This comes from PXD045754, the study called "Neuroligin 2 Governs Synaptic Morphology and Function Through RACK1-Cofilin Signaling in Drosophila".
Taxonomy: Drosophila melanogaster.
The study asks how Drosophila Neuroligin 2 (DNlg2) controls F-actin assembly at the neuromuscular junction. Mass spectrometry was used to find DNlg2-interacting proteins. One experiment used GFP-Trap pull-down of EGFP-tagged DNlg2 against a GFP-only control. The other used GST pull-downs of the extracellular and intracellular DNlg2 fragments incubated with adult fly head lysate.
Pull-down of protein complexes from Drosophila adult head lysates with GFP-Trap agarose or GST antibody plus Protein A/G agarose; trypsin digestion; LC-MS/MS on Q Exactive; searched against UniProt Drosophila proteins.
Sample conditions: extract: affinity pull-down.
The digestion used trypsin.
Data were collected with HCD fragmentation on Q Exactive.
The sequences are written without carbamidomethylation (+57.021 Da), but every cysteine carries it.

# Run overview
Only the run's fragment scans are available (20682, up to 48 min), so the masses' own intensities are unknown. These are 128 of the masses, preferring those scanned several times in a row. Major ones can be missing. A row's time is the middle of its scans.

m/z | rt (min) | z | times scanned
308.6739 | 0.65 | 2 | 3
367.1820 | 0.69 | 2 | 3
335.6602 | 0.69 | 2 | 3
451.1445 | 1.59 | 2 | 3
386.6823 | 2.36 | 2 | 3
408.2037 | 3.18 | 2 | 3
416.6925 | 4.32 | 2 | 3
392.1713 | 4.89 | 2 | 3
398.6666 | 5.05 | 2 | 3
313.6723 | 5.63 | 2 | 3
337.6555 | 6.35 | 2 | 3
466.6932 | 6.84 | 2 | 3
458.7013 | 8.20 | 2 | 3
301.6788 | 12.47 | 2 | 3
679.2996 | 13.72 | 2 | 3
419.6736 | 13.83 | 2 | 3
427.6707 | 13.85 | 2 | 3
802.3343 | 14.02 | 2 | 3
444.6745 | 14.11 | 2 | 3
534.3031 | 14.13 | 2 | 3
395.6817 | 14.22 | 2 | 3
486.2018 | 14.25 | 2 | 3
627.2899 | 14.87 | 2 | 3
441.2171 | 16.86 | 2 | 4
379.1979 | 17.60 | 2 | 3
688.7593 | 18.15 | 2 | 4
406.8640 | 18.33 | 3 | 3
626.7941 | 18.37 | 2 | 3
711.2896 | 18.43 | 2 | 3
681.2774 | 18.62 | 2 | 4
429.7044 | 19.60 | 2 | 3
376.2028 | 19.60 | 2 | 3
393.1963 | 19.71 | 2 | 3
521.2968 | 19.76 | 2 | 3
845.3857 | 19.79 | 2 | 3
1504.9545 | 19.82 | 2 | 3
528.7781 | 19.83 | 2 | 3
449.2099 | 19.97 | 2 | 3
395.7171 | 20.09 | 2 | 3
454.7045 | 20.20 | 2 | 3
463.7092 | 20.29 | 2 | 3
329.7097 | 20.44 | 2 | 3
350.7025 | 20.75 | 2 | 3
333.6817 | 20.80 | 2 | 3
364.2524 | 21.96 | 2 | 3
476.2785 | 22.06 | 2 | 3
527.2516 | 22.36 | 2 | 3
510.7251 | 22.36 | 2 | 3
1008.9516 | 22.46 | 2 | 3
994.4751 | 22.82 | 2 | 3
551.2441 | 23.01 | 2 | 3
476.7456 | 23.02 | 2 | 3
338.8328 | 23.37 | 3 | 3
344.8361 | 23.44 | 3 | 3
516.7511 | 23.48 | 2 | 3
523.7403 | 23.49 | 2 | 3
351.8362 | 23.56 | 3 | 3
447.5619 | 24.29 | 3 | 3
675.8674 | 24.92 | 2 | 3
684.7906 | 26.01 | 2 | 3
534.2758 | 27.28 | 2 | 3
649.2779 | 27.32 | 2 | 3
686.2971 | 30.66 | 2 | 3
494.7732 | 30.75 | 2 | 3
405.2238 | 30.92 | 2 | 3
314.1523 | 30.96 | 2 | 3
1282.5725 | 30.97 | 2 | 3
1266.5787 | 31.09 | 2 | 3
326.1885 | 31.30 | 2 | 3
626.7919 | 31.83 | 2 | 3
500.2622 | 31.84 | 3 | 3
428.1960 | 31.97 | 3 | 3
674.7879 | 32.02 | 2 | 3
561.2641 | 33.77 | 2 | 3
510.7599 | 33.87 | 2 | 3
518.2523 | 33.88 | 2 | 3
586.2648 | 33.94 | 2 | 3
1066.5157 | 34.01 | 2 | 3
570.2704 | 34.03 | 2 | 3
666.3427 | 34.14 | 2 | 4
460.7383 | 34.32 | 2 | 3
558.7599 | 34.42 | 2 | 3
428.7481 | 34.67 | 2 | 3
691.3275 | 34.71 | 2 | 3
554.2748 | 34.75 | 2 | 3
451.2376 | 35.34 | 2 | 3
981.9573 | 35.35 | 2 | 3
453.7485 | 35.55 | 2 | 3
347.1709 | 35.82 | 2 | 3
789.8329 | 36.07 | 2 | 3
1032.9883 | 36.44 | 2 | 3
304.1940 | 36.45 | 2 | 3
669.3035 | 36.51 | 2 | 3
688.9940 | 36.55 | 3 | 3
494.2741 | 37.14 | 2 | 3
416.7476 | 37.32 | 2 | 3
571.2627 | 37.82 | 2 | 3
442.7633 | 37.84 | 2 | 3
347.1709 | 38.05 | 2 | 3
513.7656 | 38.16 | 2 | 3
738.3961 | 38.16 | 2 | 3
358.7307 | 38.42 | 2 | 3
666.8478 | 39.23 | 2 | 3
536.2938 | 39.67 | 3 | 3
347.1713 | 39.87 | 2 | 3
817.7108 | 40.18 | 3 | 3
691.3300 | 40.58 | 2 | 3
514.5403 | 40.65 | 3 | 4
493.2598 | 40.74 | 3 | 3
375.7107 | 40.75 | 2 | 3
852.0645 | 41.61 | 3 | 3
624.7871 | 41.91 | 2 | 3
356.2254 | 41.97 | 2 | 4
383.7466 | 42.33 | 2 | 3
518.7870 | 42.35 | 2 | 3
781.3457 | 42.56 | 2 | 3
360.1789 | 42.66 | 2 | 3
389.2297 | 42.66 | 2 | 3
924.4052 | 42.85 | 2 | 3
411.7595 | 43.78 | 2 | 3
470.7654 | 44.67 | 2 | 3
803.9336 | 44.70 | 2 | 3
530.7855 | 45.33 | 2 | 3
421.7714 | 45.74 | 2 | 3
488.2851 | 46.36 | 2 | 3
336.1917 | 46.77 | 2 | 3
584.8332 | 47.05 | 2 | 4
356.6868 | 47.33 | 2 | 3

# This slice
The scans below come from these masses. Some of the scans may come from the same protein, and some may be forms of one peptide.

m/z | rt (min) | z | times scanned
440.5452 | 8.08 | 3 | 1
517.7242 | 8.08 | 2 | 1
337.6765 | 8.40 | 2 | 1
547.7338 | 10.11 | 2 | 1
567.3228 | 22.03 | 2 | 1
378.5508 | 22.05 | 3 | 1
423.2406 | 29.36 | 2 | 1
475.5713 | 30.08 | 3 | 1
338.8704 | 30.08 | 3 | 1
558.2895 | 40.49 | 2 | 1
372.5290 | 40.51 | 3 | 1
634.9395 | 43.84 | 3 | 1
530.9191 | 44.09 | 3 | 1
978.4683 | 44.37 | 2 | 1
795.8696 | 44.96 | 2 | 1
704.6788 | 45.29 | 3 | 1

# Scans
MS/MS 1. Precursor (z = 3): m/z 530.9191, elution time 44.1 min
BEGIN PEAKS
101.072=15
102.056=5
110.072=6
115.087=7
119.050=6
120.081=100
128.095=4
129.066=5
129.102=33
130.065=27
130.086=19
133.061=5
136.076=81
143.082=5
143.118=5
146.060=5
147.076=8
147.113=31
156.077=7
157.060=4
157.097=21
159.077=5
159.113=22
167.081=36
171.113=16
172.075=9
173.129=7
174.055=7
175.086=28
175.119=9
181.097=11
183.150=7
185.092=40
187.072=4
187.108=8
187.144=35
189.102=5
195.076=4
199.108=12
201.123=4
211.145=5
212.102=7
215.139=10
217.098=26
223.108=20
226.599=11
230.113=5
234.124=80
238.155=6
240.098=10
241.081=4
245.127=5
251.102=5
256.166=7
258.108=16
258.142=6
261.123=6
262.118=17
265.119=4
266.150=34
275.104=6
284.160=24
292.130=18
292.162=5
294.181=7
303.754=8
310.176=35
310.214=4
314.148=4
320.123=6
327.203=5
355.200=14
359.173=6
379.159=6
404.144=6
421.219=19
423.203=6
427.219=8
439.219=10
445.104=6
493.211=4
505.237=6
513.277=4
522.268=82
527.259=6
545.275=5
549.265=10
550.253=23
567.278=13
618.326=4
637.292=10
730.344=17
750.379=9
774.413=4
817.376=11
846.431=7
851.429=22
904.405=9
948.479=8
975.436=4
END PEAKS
Annotated peaks: 147.113 y1, 310.176 y2, 439.219 y3, 567.278 y4, 730.344 y5, 817.376 y6, 904.405 y7, 975.436 y8, 262.118 b2, 359.173 b3, 545.275 b5, 129.102 y1-H2O, 130.086 y1-NH3, 147.076 y2-NH3 2+, 549.265 y4-H2O, 550.253 y4-NH3, 527.259 b5-H2O, 234.124 a2, 212.102 internal-AAS-H2O, 230.113 internal-AAS, 266.150 internal-PSV-H2O, 284.160 internal-PSV, 355.200 internal-PSVA, 379.159 internal-SYQ, 101.072 immonium Q, 102.056 immonium E, 120.081 immonium F, 136.076 immonium Y
Matches:
- NFPSVAASSYQEYK: 99%
Source protein: Vitellogenin-2 (Yp2, P02844)

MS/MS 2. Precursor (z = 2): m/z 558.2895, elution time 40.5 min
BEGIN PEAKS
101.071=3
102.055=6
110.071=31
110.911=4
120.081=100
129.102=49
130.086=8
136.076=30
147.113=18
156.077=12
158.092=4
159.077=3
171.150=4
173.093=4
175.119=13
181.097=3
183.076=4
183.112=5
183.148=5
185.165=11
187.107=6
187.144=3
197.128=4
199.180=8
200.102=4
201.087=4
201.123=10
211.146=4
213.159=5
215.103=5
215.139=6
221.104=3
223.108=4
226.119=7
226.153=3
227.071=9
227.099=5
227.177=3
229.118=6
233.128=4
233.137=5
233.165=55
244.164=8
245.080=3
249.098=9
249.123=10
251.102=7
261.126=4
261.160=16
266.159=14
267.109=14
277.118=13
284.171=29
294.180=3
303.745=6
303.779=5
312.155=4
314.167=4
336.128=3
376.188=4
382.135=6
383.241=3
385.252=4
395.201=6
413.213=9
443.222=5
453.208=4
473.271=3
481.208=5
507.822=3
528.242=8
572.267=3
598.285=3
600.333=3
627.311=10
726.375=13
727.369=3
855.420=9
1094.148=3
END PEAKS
Annotated peaks: 147.113 y1, 284.171 y2, 413.213 y3, 528.242 y4, 627.311 y5, 726.375 y6, 855.420 y7, 261.160 b2, 129.102 y1-H2O, 130.086 y1-NH3, 266.159 y2-H2O, 395.201 y3-H2O, 233.165 a2, 187.107 internal-VD-CO, 201.123 internal-EV-CO, 215.103 internal-VD, 229.118 internal-EV, 249.098 internal-EH-H2O, 249.123 internal-FE-CO, 267.109 internal-EH, 277.118 internal-FE, 376.188 internal-FEV, 382.135 internal-DEH, 102.055 immonium E, 110.071 immonium H, 120.081 immonium F
Matches:
- LFEVVDEHK: 99%
Source protein: Small ribosomal subunit protein eS6 (RpS6, P29327)

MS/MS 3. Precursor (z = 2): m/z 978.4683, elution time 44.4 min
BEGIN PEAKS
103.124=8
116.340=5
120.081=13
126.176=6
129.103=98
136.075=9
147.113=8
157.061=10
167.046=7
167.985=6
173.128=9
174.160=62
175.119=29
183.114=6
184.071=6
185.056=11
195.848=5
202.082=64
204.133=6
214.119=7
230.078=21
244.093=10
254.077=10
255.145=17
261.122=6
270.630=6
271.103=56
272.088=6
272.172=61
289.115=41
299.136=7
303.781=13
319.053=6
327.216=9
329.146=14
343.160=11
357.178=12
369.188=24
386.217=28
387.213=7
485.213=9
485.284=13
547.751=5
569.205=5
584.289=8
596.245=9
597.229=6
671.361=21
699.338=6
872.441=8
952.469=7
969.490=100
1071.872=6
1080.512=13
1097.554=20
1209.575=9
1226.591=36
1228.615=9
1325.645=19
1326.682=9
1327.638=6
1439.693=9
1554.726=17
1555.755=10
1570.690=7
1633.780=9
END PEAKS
Annotated peaks: 175.119 y1, 272.172 y2, 386.217 y3, 485.284 y4, 671.361 y5, 872.441 y7, 969.490 y8, 1097.554 y9, 1226.591 y10, 1325.645 y11, 1439.693 y12, 1554.726 y13, 202.082 b2, 289.115 b3, 255.145 y2-NH3, 369.188 y3-NH3, 952.469 y8-NH3, 1080.512 y9-NH3, 1209.575 y10-NH3, 184.071 b2-H2O, 185.056 b2-NH3, 271.103 b3-H2O, 272.088 b3-NH3, 261.122 a3, 214.119 internal-NV, 230.078 internal-DN, 299.136 internal-PSN, 329.146 internal-DNV, 343.160 internal-LDN, 357.178 internal-VEQ, 485.213 internal-PSNW
Matches:
- SNSLDNVEQPSNWVNPR: 99%
Source protein: Vitellogenin-2 (Yp2, P02844)

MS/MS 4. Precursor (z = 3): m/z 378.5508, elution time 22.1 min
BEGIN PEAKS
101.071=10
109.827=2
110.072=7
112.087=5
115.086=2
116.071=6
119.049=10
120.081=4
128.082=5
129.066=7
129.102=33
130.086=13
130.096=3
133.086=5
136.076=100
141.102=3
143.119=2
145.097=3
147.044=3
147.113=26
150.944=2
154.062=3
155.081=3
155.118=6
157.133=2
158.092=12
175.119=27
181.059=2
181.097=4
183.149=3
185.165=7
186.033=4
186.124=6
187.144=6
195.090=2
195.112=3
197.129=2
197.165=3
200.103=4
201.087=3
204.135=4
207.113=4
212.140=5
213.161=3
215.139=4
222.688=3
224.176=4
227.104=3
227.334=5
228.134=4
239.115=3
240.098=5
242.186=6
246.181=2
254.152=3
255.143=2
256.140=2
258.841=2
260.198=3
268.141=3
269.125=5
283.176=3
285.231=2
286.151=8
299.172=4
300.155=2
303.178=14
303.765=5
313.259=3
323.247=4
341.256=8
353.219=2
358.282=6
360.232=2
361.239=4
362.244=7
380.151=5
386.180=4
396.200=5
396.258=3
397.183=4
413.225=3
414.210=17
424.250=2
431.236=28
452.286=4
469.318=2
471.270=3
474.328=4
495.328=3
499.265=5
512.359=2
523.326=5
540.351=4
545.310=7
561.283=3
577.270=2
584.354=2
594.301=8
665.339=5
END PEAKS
Annotated peaks: 175.119 y1, 303.178 y2, 431.236 y3, 594.301 y4, 665.339 y5, 242.186 b2, 341.256 b3, 469.318 b4, 540.351 b5, 158.092 y1-NH3, 286.151 y2-NH3, 413.225 y3-H2O, 414.210 y3-NH3, 577.270 y4-NH3, 224.176 b2-H2O, 323.247 b3-H2O, 452.286 b4-NH3, 523.326 b5-NH3, 471.270 b8-H2O 2+, 313.259 a3, 512.359 a5, 185.165 internal-LV-CO, 200.103 internal-QA, 213.161 internal-LV, 228.134 internal-VQ, 299.172 internal-VQA, 101.071 immonium Q, 112.087 immonium R-NH3, 136.076 immonium Y
Matches:
- KLVQAYQQR: 99%
Source protein: Vitellogenin-2 (Yp2, P02844)

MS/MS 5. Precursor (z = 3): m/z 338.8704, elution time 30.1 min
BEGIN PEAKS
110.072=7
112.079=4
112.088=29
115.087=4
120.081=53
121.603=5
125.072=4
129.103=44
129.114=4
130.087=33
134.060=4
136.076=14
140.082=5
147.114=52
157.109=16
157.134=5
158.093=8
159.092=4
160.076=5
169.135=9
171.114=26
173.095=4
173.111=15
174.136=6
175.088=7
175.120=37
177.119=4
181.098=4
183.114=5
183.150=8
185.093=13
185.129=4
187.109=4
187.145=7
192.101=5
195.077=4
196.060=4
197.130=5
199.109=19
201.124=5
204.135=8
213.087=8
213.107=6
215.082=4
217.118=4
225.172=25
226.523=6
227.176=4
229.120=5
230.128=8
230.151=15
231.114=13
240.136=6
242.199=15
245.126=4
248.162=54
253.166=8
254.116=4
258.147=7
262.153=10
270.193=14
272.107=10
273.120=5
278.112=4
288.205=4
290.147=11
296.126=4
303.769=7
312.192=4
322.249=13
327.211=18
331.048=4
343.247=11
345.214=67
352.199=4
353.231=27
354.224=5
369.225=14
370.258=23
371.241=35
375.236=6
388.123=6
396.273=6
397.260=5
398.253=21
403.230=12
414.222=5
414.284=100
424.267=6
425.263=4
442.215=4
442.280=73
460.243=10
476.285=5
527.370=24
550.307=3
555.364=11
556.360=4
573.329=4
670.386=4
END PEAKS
Annotated peaks: 147.114 y1, 248.162 y2, 345.214 y3, 173.111 y3 2+, 460.243 y4, 573.329 y5, 270.193 b2, 371.241 b3, 442.280 b4, 555.364 b5, 670.386 b6, 129.103 y1-H2O, 130.087 y1-NH3, 230.151 y2-H2O, 253.166 b2-NH3, 353.231 b3-H2O, 177.119 b3-H2O 2+, 424.267 b4-H2O, 129.114 a1, 242.199 a2, 343.247 a3, 414.284 a4, 527.370 a5, 112.088 immonium R-NH3
Matches:
- RITALDPTK: 99%
Source protein: Vitellogenin-2 (Yp2, P02844)

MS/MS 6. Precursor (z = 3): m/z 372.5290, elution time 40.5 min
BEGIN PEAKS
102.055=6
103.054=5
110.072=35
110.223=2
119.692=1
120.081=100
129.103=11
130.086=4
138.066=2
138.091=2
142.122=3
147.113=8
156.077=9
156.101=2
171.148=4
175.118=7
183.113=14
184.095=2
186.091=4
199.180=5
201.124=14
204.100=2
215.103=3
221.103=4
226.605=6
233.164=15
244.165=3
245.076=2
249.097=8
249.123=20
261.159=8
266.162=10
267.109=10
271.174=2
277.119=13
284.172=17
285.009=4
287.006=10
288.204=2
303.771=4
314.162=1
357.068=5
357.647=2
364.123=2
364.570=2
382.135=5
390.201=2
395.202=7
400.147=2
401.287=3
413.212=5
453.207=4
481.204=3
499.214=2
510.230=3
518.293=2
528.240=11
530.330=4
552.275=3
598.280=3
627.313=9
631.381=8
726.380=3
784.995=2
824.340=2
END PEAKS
The same neutral mass as scan 2, at another charge and at about the same time. Recurring here: scan 2's b2, y1, y2, y3, y4, y5 and y6.
Annotated peaks: 147.113 y1, 284.172 y2, 413.212 y3, 528.240 y4, 627.313 y5, 314.162 y5 2+, 726.380 y6, 261.159 b2, 390.201 b3, 129.103 y1-H2O, 130.086 y1-NH3, 266.162 y2-H2O, 395.202 y3-H2O, 510.230 y4-H2O, 233.164 a2, 215.103 internal-VD, 245.076 internal-DE, 249.097 internal-EH-H2O, 249.123 internal-FE-CO, 267.109 internal-EH, 277.119 internal-FE, 364.123 internal-DEH-H2O, 382.135 internal-DEH, 481.204 internal-VDEH, 102.055 immonium E, 110.072 immonium H, 120.081 immonium F
Matches:
- LFEVVDEHK: 99%
Source protein: Small ribosomal subunit protein eS6 (RpS6, P29327)

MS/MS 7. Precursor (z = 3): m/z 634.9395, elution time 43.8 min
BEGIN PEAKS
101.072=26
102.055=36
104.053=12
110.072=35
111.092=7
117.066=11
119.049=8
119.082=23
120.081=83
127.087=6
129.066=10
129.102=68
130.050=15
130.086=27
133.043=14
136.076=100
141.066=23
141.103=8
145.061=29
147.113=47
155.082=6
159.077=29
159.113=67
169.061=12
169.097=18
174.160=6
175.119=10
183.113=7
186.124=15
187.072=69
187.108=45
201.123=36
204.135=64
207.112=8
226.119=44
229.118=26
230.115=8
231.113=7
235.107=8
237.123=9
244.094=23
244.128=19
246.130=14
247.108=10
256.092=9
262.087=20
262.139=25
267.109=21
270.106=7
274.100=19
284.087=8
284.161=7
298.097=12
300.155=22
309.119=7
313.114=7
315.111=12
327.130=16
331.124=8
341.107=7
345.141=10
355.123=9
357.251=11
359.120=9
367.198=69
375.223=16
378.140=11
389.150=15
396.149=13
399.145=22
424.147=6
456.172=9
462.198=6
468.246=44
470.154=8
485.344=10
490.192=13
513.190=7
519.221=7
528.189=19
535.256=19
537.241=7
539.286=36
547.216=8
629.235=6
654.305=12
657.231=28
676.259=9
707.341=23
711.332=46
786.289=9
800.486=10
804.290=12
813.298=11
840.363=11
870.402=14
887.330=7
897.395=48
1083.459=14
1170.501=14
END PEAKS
Annotated peaks: 147.113 y1, 262.139 y2, 375.223 y3, 535.256 y4, 707.341 y6, 870.402 y7, 262.087 b2, 399.145 b3, 528.189 b4, 657.231 b5, 804.290 b6, 129.102 y1-H2O, 130.086 y1-NH3, 244.128 y2-H2O, 786.289 b6-H2O, 887.330 b7-H2O, 676.259 b11-NH3 2+, 629.235 a5, 378.140 internal-HEE-H2O, 389.150 internal-CLD, 396.149 internal-HEE, 101.072 immonium Q, 102.055 immonium E, 110.072 immonium H, 120.081 immonium F, 133.043 immonium C(cam), 136.076 immonium Y
Matches:
- TCHEEFTQYATCLDK: 99%
Source protein: NADH dehydrogenase [ubiquinone] 1 alpha subcomplex subunit 8 (CG3683-RA, B3DML8)

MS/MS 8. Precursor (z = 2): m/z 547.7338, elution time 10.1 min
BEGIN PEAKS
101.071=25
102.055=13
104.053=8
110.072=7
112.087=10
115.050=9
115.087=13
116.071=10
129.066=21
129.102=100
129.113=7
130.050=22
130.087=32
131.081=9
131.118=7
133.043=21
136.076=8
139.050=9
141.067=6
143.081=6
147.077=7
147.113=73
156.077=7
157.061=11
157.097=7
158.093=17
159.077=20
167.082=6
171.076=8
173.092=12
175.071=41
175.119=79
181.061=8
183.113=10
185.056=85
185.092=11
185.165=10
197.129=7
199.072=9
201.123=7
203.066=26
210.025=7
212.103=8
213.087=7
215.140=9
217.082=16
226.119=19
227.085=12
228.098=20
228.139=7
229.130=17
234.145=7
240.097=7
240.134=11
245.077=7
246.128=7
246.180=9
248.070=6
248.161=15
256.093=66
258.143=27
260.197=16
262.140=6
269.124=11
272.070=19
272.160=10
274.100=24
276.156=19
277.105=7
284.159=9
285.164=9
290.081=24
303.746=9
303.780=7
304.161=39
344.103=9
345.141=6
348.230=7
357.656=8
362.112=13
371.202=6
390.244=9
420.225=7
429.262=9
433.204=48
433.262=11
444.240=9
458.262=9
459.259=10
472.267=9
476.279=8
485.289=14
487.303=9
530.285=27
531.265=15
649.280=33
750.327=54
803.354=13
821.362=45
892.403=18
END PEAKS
Annotated peaks: 175.119 y1, 304.161 y2, 433.204 y3, 649.280 y5, 750.327 y6, 821.362 y7, 892.403 y8, 203.066 b2, 274.100 b3, 345.141 b4, 158.093 y1-NH3, 803.354 y7-H2O, 185.056 b2-H2O, 256.093 b3-H2O, 175.071 a2, 102.055 immonium E, 112.087 immonium R-NH3, 129.113 immonium R
Matches:
- DSAATTDEER: 99%
Source protein: DNA damage-binding protein 1 (pic, Q9XYZ5)

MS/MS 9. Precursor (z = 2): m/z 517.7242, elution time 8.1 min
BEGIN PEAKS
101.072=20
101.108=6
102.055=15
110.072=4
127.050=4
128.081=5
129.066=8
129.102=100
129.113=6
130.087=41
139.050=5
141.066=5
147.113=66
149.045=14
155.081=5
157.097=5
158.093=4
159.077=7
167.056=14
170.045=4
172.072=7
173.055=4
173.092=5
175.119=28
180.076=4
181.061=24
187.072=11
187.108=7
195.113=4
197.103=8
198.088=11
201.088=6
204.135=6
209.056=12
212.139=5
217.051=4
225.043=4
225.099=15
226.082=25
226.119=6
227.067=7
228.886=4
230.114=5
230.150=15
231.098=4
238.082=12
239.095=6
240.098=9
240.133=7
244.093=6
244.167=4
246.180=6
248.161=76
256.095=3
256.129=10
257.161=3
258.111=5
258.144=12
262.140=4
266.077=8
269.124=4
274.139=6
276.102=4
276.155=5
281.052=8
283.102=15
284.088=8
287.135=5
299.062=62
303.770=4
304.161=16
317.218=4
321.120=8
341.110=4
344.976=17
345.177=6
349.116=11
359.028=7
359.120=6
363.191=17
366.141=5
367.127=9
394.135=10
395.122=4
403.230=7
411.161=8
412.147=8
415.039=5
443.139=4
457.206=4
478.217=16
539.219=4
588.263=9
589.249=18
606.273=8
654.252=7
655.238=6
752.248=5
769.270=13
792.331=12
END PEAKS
Annotated peaks: 147.113 y1, 248.161 y2, 363.191 y3, 478.217 y4, 606.273 y5, 792.331 y7, 129.102 y1-H2O, 130.087 y1-NH3, 230.150 y2-H2O, 345.177 y3-H2O, 231.098 y4-NH3 2+, 588.263 y5-H2O, 589.249 y5-NH3, 225.099 b2-H2O, 226.082 b2-NH3, 283.102 b3-NH3, 411.161 b4-H2O, 412.147 b4-NH3, 539.219 b5-H2O, 654.252 b6-H2O, 655.238 b6-NH3, 769.270 b7-H2O, 101.072 a1, 359.120 internal-QDD, 101.108 immonium K, 102.055 immonium E
Matches:
- QNGEQDDTK: 99%
Source protein: Vitellogenin-2 (Yp2, P02844)

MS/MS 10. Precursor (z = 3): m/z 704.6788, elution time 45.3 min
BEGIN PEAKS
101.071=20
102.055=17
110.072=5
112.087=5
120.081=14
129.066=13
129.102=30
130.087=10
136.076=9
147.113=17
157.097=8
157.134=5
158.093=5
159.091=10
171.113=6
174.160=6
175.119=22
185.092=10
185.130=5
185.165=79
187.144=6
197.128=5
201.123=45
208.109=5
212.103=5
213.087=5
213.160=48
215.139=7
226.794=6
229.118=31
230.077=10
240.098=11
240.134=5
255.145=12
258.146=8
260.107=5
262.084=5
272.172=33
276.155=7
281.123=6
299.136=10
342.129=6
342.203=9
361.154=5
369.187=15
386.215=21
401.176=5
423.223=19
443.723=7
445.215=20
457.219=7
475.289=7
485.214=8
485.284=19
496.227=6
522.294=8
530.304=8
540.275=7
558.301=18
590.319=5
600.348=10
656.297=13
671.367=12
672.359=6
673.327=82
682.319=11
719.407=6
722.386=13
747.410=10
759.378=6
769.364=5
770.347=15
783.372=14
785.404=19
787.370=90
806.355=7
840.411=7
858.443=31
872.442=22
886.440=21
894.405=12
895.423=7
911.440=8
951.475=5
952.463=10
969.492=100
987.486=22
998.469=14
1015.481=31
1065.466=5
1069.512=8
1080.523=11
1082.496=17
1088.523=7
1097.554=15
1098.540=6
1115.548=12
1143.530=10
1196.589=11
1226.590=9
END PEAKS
Relative to scan 3, the neutral mass is about 156.09 Da heavier. The peaks in common include scan 3's y2, y3, y4, y5, y7, y8, y9 and y10. Shifted by that mass: scan 3's b3 to 445.215 (b4 here).
Annotated peaks: 175.119 y1, 272.172 y2, 386.215 y3, 485.284 y4, 671.367 y5, 785.404 y6, 872.442 y7, 969.492 y8, 1097.554 y9, 1226.590 y10, 445.215 b4, 558.301 b5, 673.327 b6, 787.370 b7, 886.440 b8, 443.723 b8 2+, 1015.481 b9, 1143.530 b10, 158.093 y1-NH3, 255.145 y2-NH3, 369.187 y3-NH3, 951.475 y8-H2O, 952.463 y8-NH3, 1080.523 y9-NH3, 540.275 y9-H2O 2+, 656.297 b6-NH3, 769.364 b7-H2O, 770.347 b7-NH3, 530.304 a5, 759.378 a7, 858.443 a8, 987.486 a9, 1115.548 a10, 157.097 internal-PS-CO, 185.092 internal-PS, 201.123 internal-SL, 212.103 internal-NP, 229.118 internal-LD, 230.077 internal-DN, 281.123 internal-PSN-H2O, 299.136 internal-PSN, 485.214 internal-PSNW, 101.071 immonium Q, 102.055 immonium E, 112.087 immonium R-NH3, 159.091 immonium W
Matches:
- RSNSLDNVEQPSNWVNPR: 99%
Source protein: Vitellogenin-2 (Yp2, P02844)
Probably co-isolated: IVIGNQTCVFEK, 2+, precursor 704.37. Ions: 147.113 y1, 213.160 b2, 276.155 y2, 423.223 y3, 522.294 y4, 783.372 y6, 1082.496 y9

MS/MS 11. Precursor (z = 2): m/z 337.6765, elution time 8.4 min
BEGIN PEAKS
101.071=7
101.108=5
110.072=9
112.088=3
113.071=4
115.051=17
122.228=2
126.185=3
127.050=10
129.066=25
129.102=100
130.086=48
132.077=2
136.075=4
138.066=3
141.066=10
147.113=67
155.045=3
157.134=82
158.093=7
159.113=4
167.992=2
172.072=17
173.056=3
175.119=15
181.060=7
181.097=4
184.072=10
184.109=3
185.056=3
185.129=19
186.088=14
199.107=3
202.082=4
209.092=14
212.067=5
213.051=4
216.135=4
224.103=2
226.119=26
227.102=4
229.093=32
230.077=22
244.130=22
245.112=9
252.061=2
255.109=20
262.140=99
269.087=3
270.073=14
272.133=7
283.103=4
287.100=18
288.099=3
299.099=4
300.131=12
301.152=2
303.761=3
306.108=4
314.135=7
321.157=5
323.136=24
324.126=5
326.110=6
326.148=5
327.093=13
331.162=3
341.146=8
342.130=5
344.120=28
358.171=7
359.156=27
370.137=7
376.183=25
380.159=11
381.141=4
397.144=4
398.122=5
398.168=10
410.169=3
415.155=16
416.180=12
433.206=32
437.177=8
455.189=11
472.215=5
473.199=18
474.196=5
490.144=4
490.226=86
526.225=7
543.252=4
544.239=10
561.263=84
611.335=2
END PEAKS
Annotated peaks: 147.113 y1, 262.140 y2, 376.183 y3, 433.206 y4, 490.226 y5, 561.263 y6, 185.129 b2, 129.102 y1-H2O, 130.086 y1-NH3, 244.130 y2-H2O, 245.112 y2-NH3, 358.171 y3-H2O, 359.156 y3-NH3, 416.180 y4-NH3, 472.215 y5-H2O, 473.199 y5-NH3, 543.252 y6-H2O, 544.239 y6-NH3, 272.133 y6-H2O 2+, 157.134 a2, 101.071 internal-AG-CO, 115.051 internal-GG, 129.066 internal-AG, 172.072 internal-GN, 186.088 internal-AGG, 202.082 internal-ND-CO, 229.093 internal-GGN, 230.077 internal-ND, 287.100 internal-GND, 300.131 internal-AGGN, 344.120 internal-GGND, 101.108 immonium K
Matches:
- IAGGNDK: 99%
Source protein: Small ribosomal subunit protein eS6 (RpS6, P29327)

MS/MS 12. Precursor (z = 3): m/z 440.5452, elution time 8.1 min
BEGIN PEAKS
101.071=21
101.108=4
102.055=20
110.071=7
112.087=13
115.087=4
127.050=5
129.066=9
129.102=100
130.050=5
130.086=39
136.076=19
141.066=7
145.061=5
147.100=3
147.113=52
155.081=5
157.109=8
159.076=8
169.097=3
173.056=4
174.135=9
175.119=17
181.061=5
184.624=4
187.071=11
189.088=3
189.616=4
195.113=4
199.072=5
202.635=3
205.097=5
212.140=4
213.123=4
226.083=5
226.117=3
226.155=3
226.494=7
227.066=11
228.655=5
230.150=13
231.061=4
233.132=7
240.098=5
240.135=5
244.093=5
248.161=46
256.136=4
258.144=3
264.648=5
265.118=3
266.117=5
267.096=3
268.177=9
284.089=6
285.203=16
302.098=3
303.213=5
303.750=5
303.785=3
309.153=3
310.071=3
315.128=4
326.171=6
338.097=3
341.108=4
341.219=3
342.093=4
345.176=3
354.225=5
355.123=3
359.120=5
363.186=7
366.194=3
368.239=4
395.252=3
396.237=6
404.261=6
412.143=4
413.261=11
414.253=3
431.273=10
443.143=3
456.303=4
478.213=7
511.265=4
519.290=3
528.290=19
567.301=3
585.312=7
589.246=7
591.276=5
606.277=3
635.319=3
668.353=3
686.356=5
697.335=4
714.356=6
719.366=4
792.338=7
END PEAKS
Compared with scan 9, the neutral mass is about 285.18 Da heavier. Recurring here: that scan's y1, y2, y3, y4, y5 and y7.
Annotated peaks: 147.113 y1, 248.161 y2, 363.186 y3, 478.213 y4, 606.277 y5, 792.338 y7, 285.203 b2, 413.261 b3, 528.290 b4, 264.648 b4 2+, 585.312 b5, 714.356 b6, 129.102 y1-H2O, 130.086 y1-NH3, 230.150 y2-H2O, 345.176 y3-H2O, 589.246 y5-NH3, 268.177 b2-NH3, 395.252 b3-H2O, 396.237 b3-NH3, 511.265 b4-NH3, 256.136 b4-NH3 2+, 567.301 b5-H2O, 697.335 b6-NH3, 686.356 a6, 284.089 internal-N(+0.98)GE-H2O, 302.098 internal-N(+0.98)GE, 315.128 internal-GEQ, 359.120 internal-QDD, 101.071 immonium Q, 101.108 immonium K, 102.055 immonium E, 112.087 immonium R-NH3
Matches:
- RKQN(+0.98)GEQDDTK: 99%
Source protein: Vitellogenin-2 (Yp2, P02844)

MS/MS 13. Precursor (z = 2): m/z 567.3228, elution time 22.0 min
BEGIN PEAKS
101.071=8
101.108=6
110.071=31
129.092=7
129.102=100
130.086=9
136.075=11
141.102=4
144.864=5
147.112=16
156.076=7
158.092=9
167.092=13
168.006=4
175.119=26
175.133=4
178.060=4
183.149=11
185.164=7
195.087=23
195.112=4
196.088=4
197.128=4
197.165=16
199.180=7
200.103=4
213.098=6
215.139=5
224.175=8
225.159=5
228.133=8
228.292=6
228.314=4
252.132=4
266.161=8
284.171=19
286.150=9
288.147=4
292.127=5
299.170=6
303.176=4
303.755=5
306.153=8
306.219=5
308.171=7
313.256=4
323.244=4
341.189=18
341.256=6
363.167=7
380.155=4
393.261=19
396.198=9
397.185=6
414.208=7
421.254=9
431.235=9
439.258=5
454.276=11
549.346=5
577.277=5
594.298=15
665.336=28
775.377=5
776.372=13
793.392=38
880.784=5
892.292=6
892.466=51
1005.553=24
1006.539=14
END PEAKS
Same neutral mass as scan 4, at another charge and at about the same time. Shared peaks include that scan's b3, y1, y2, y3, y4 and y5.
Annotated peaks: 175.119 y1, 303.176 y2, 431.235 y3, 594.298 y4, 665.336 y5, 793.392 y6, 892.466 y7, 1005.553 y8, 341.256 b3, 158.092 y1-NH3, 286.150 y2-NH3, 414.208 y3-NH3, 577.277 y4-NH3, 776.372 y6-NH3, 224.175 b2-H2O, 225.159 b2-NH3, 323.244 b3-H2O, 101.108 a1, 313.256 a3, 299.170 internal-VQA, 363.167 internal-QAY, 101.071 immonium Q, 136.075 immonium Y
Matches:
- KLVQAYQQR: 99%
Source protein: Vitellogenin-2 (Yp2, P02844)

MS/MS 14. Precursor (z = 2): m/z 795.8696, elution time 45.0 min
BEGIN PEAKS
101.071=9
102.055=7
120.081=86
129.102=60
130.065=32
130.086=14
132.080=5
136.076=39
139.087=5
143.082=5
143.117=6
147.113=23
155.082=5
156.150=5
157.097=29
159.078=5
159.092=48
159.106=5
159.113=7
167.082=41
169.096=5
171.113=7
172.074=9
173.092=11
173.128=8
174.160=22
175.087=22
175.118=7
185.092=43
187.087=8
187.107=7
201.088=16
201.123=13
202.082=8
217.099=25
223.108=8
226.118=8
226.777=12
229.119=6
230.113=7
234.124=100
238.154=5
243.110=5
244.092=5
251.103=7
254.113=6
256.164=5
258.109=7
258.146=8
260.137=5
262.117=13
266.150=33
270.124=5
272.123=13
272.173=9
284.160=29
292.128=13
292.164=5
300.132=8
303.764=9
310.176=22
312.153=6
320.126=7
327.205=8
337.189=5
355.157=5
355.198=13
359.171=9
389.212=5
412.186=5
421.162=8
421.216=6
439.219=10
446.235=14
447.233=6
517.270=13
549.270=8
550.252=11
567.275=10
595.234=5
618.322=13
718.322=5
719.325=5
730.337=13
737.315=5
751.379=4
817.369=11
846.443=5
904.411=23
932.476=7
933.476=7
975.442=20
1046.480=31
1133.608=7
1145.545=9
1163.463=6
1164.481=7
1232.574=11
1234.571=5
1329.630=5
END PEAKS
Same neutral mass as scan 1, at another charge. Recurring here: that scan's y1, y2, y3, y4, y5, y6, y7 and y8.
Annotated peaks: 147.113 y1, 310.176 y2, 439.219 y3, 567.275 y4, 730.337 y5, 817.369 y6, 904.411 y7, 975.442 y8, 1046.480 y9, 1145.545 y10, 1232.574 y11, 1329.630 y12, 262.117 b2, 359.171 b3, 129.102 y1-H2O, 130.086 y1-NH3, 292.164 y2-H2O, 549.270 y4-H2O, 550.252 y4-NH3, 234.124 a2, 230.113 internal-AAS, 258.146 internal-SVA, 266.150 internal-PSV-H2O, 284.160 internal-PSV, 355.198 internal-PSVA, 101.071 immonium Q, 102.055 immonium E, 120.081 immonium F, 136.076 immonium Y
Matches:
- NFPSVAASSYQEYK: 90%
Source protein: Vitellogenin-2 (Yp2, P02844)
Probably co-isolated: EAAWTVSNITAGNQK, 2+, precursor 795.40. Ions: 201.088 b2, 272.123 b3, 389.212 y3, 446.235 y4, 517.270 y5, 618.322 y6, 932.476 y9

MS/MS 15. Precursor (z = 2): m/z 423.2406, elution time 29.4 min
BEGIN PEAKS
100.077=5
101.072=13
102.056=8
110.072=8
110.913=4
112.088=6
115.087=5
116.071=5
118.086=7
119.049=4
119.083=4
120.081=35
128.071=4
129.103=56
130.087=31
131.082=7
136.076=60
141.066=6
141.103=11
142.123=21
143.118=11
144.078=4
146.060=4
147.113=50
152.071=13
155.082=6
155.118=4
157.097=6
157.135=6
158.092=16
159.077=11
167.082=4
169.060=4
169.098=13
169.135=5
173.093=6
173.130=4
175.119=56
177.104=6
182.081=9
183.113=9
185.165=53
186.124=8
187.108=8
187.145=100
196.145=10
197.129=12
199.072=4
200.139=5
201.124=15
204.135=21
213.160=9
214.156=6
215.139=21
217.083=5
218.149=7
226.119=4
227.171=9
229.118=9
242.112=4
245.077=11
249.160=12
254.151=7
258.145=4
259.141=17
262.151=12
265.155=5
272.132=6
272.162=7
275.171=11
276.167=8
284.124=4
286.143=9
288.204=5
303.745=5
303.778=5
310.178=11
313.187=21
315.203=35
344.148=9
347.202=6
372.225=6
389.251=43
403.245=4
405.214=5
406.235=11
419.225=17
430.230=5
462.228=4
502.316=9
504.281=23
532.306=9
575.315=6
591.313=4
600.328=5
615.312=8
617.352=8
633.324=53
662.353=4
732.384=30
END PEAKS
Annotated peaks: 175.119 y1, 276.167 y2, 389.251 y3, 504.281 y4, 633.324 y5, 732.384 y6, 213.160 b2, 158.092 y1-NH3, 259.141 y2-NH3, 372.225 y3-NH3, 615.312 y5-H2O, 185.165 a2, 344.148 internal-VED, 102.056 immonium E, 112.088 immonium R-NH3
Matches:
- IVEDLTR: 95%
Source protein: DNA damage-binding protein 1 (pic, Q9XYZ5)

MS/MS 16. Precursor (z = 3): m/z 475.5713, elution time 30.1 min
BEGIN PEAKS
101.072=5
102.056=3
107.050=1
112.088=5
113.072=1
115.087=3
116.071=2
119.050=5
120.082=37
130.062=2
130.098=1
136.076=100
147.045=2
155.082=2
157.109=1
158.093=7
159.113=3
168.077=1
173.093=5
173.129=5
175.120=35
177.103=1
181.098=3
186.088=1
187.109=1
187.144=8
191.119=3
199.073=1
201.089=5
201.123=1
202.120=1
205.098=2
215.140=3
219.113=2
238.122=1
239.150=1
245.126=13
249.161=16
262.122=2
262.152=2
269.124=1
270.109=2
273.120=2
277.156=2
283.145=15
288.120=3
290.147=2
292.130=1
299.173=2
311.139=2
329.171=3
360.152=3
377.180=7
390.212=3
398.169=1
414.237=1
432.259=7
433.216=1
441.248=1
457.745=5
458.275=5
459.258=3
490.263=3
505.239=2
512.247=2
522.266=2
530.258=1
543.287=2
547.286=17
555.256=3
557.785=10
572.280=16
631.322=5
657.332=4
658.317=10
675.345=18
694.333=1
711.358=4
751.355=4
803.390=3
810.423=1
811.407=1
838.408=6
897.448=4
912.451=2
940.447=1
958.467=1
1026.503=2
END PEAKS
Annotated peaks: 175.120 y1, 572.280 y5, 457.745 y8 2+, 522.266 y9 2+, 557.785 y10 2+, 631.322 y11 2+, 311.139 b2, 157.109 y1-H2O, 158.093 y1-NH3, 555.256 y5-NH3, 711.358 y6-NH3, 810.423 y7-NH3, 897.448 y8-NH3, 1026.503 y9-NH3, 283.145 a2, 155.082 internal-PG, 159.113 internal-SV-CO, 173.093 internal-AE-CO, 187.109 internal-SV, 191.119 internal-FA-CO, 201.089 internal-AE, 219.113 internal-FA, 269.124 internal-PGN, 270.109 internal-AES-H2O, 288.120 internal-AES, 398.169 internal-PGNE, 102.056 immonium E, 112.088 immonium R-NH3, 120.082 immonium F, 136.076 immonium Y
Matches:
- YFAESVRPGNER: 90%
Source protein: Vitellogenin-2 (Yp2, P02844) (or a close relative)

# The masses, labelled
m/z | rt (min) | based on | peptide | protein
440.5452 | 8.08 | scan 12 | RKQN(+0.98)GEQDDTK | Yp2
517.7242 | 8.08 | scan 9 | QNGEQDDTK | Yp2
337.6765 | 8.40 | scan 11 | IAGGNDK | RpS6
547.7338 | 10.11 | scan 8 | DSAATTDEER | pic
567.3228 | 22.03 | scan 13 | KLVQAYQQR | Yp2
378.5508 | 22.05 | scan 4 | KLVQAYQQR | Yp2
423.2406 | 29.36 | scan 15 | IVEDLTR | pic
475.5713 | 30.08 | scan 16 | YFAESVRPGNER | Yp2 (or a close relative)
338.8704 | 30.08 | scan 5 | RITALDPTK | Yp2
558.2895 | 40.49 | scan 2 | LFEVVDEHK | RpS6
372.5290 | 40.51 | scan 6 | LFEVVDEHK | RpS6
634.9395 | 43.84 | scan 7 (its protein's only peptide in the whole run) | TCHEEFTQYATCLDK | NADH dehydrogenase [ubiquinone] 1 alpha subcomplex subunit 8 (B3DML8) (rests on one peptide)
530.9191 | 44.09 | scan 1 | NFPSVAASSYQEYK | Yp2
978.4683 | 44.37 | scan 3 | SNSLDNVEQPSNWVNPR | Yp2
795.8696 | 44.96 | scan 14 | NFPSVAASSYQEYK | Yp2
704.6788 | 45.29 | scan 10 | RSNSLDNVEQPSNWVNPR | Yp2

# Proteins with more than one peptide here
- Scans 1, 3, 4, 5, 9, 10, 12, 13, 14 and 16: 8 peptides of Vitellogenin-2 (Yp2, P02844). These scans cover residues 30-47, 153-161, 191-201, 279-287 and 353-378 of its 442 residues. 1 of the peptides could also come from a close relative.
- Scans 2, 6 and 11: 2 peptides of Small ribosomal subunit protein eS6 (RpS6, P29327). These scans cover residues 15-23 and 52-58 of its 248 residues.
- Scans 8 and 15: 2 peptides of DNA damage-binding protein 1 (pic, Q9XYZ5). These scans cover residues 981-990 and 1132-1138 of its 1140 residues.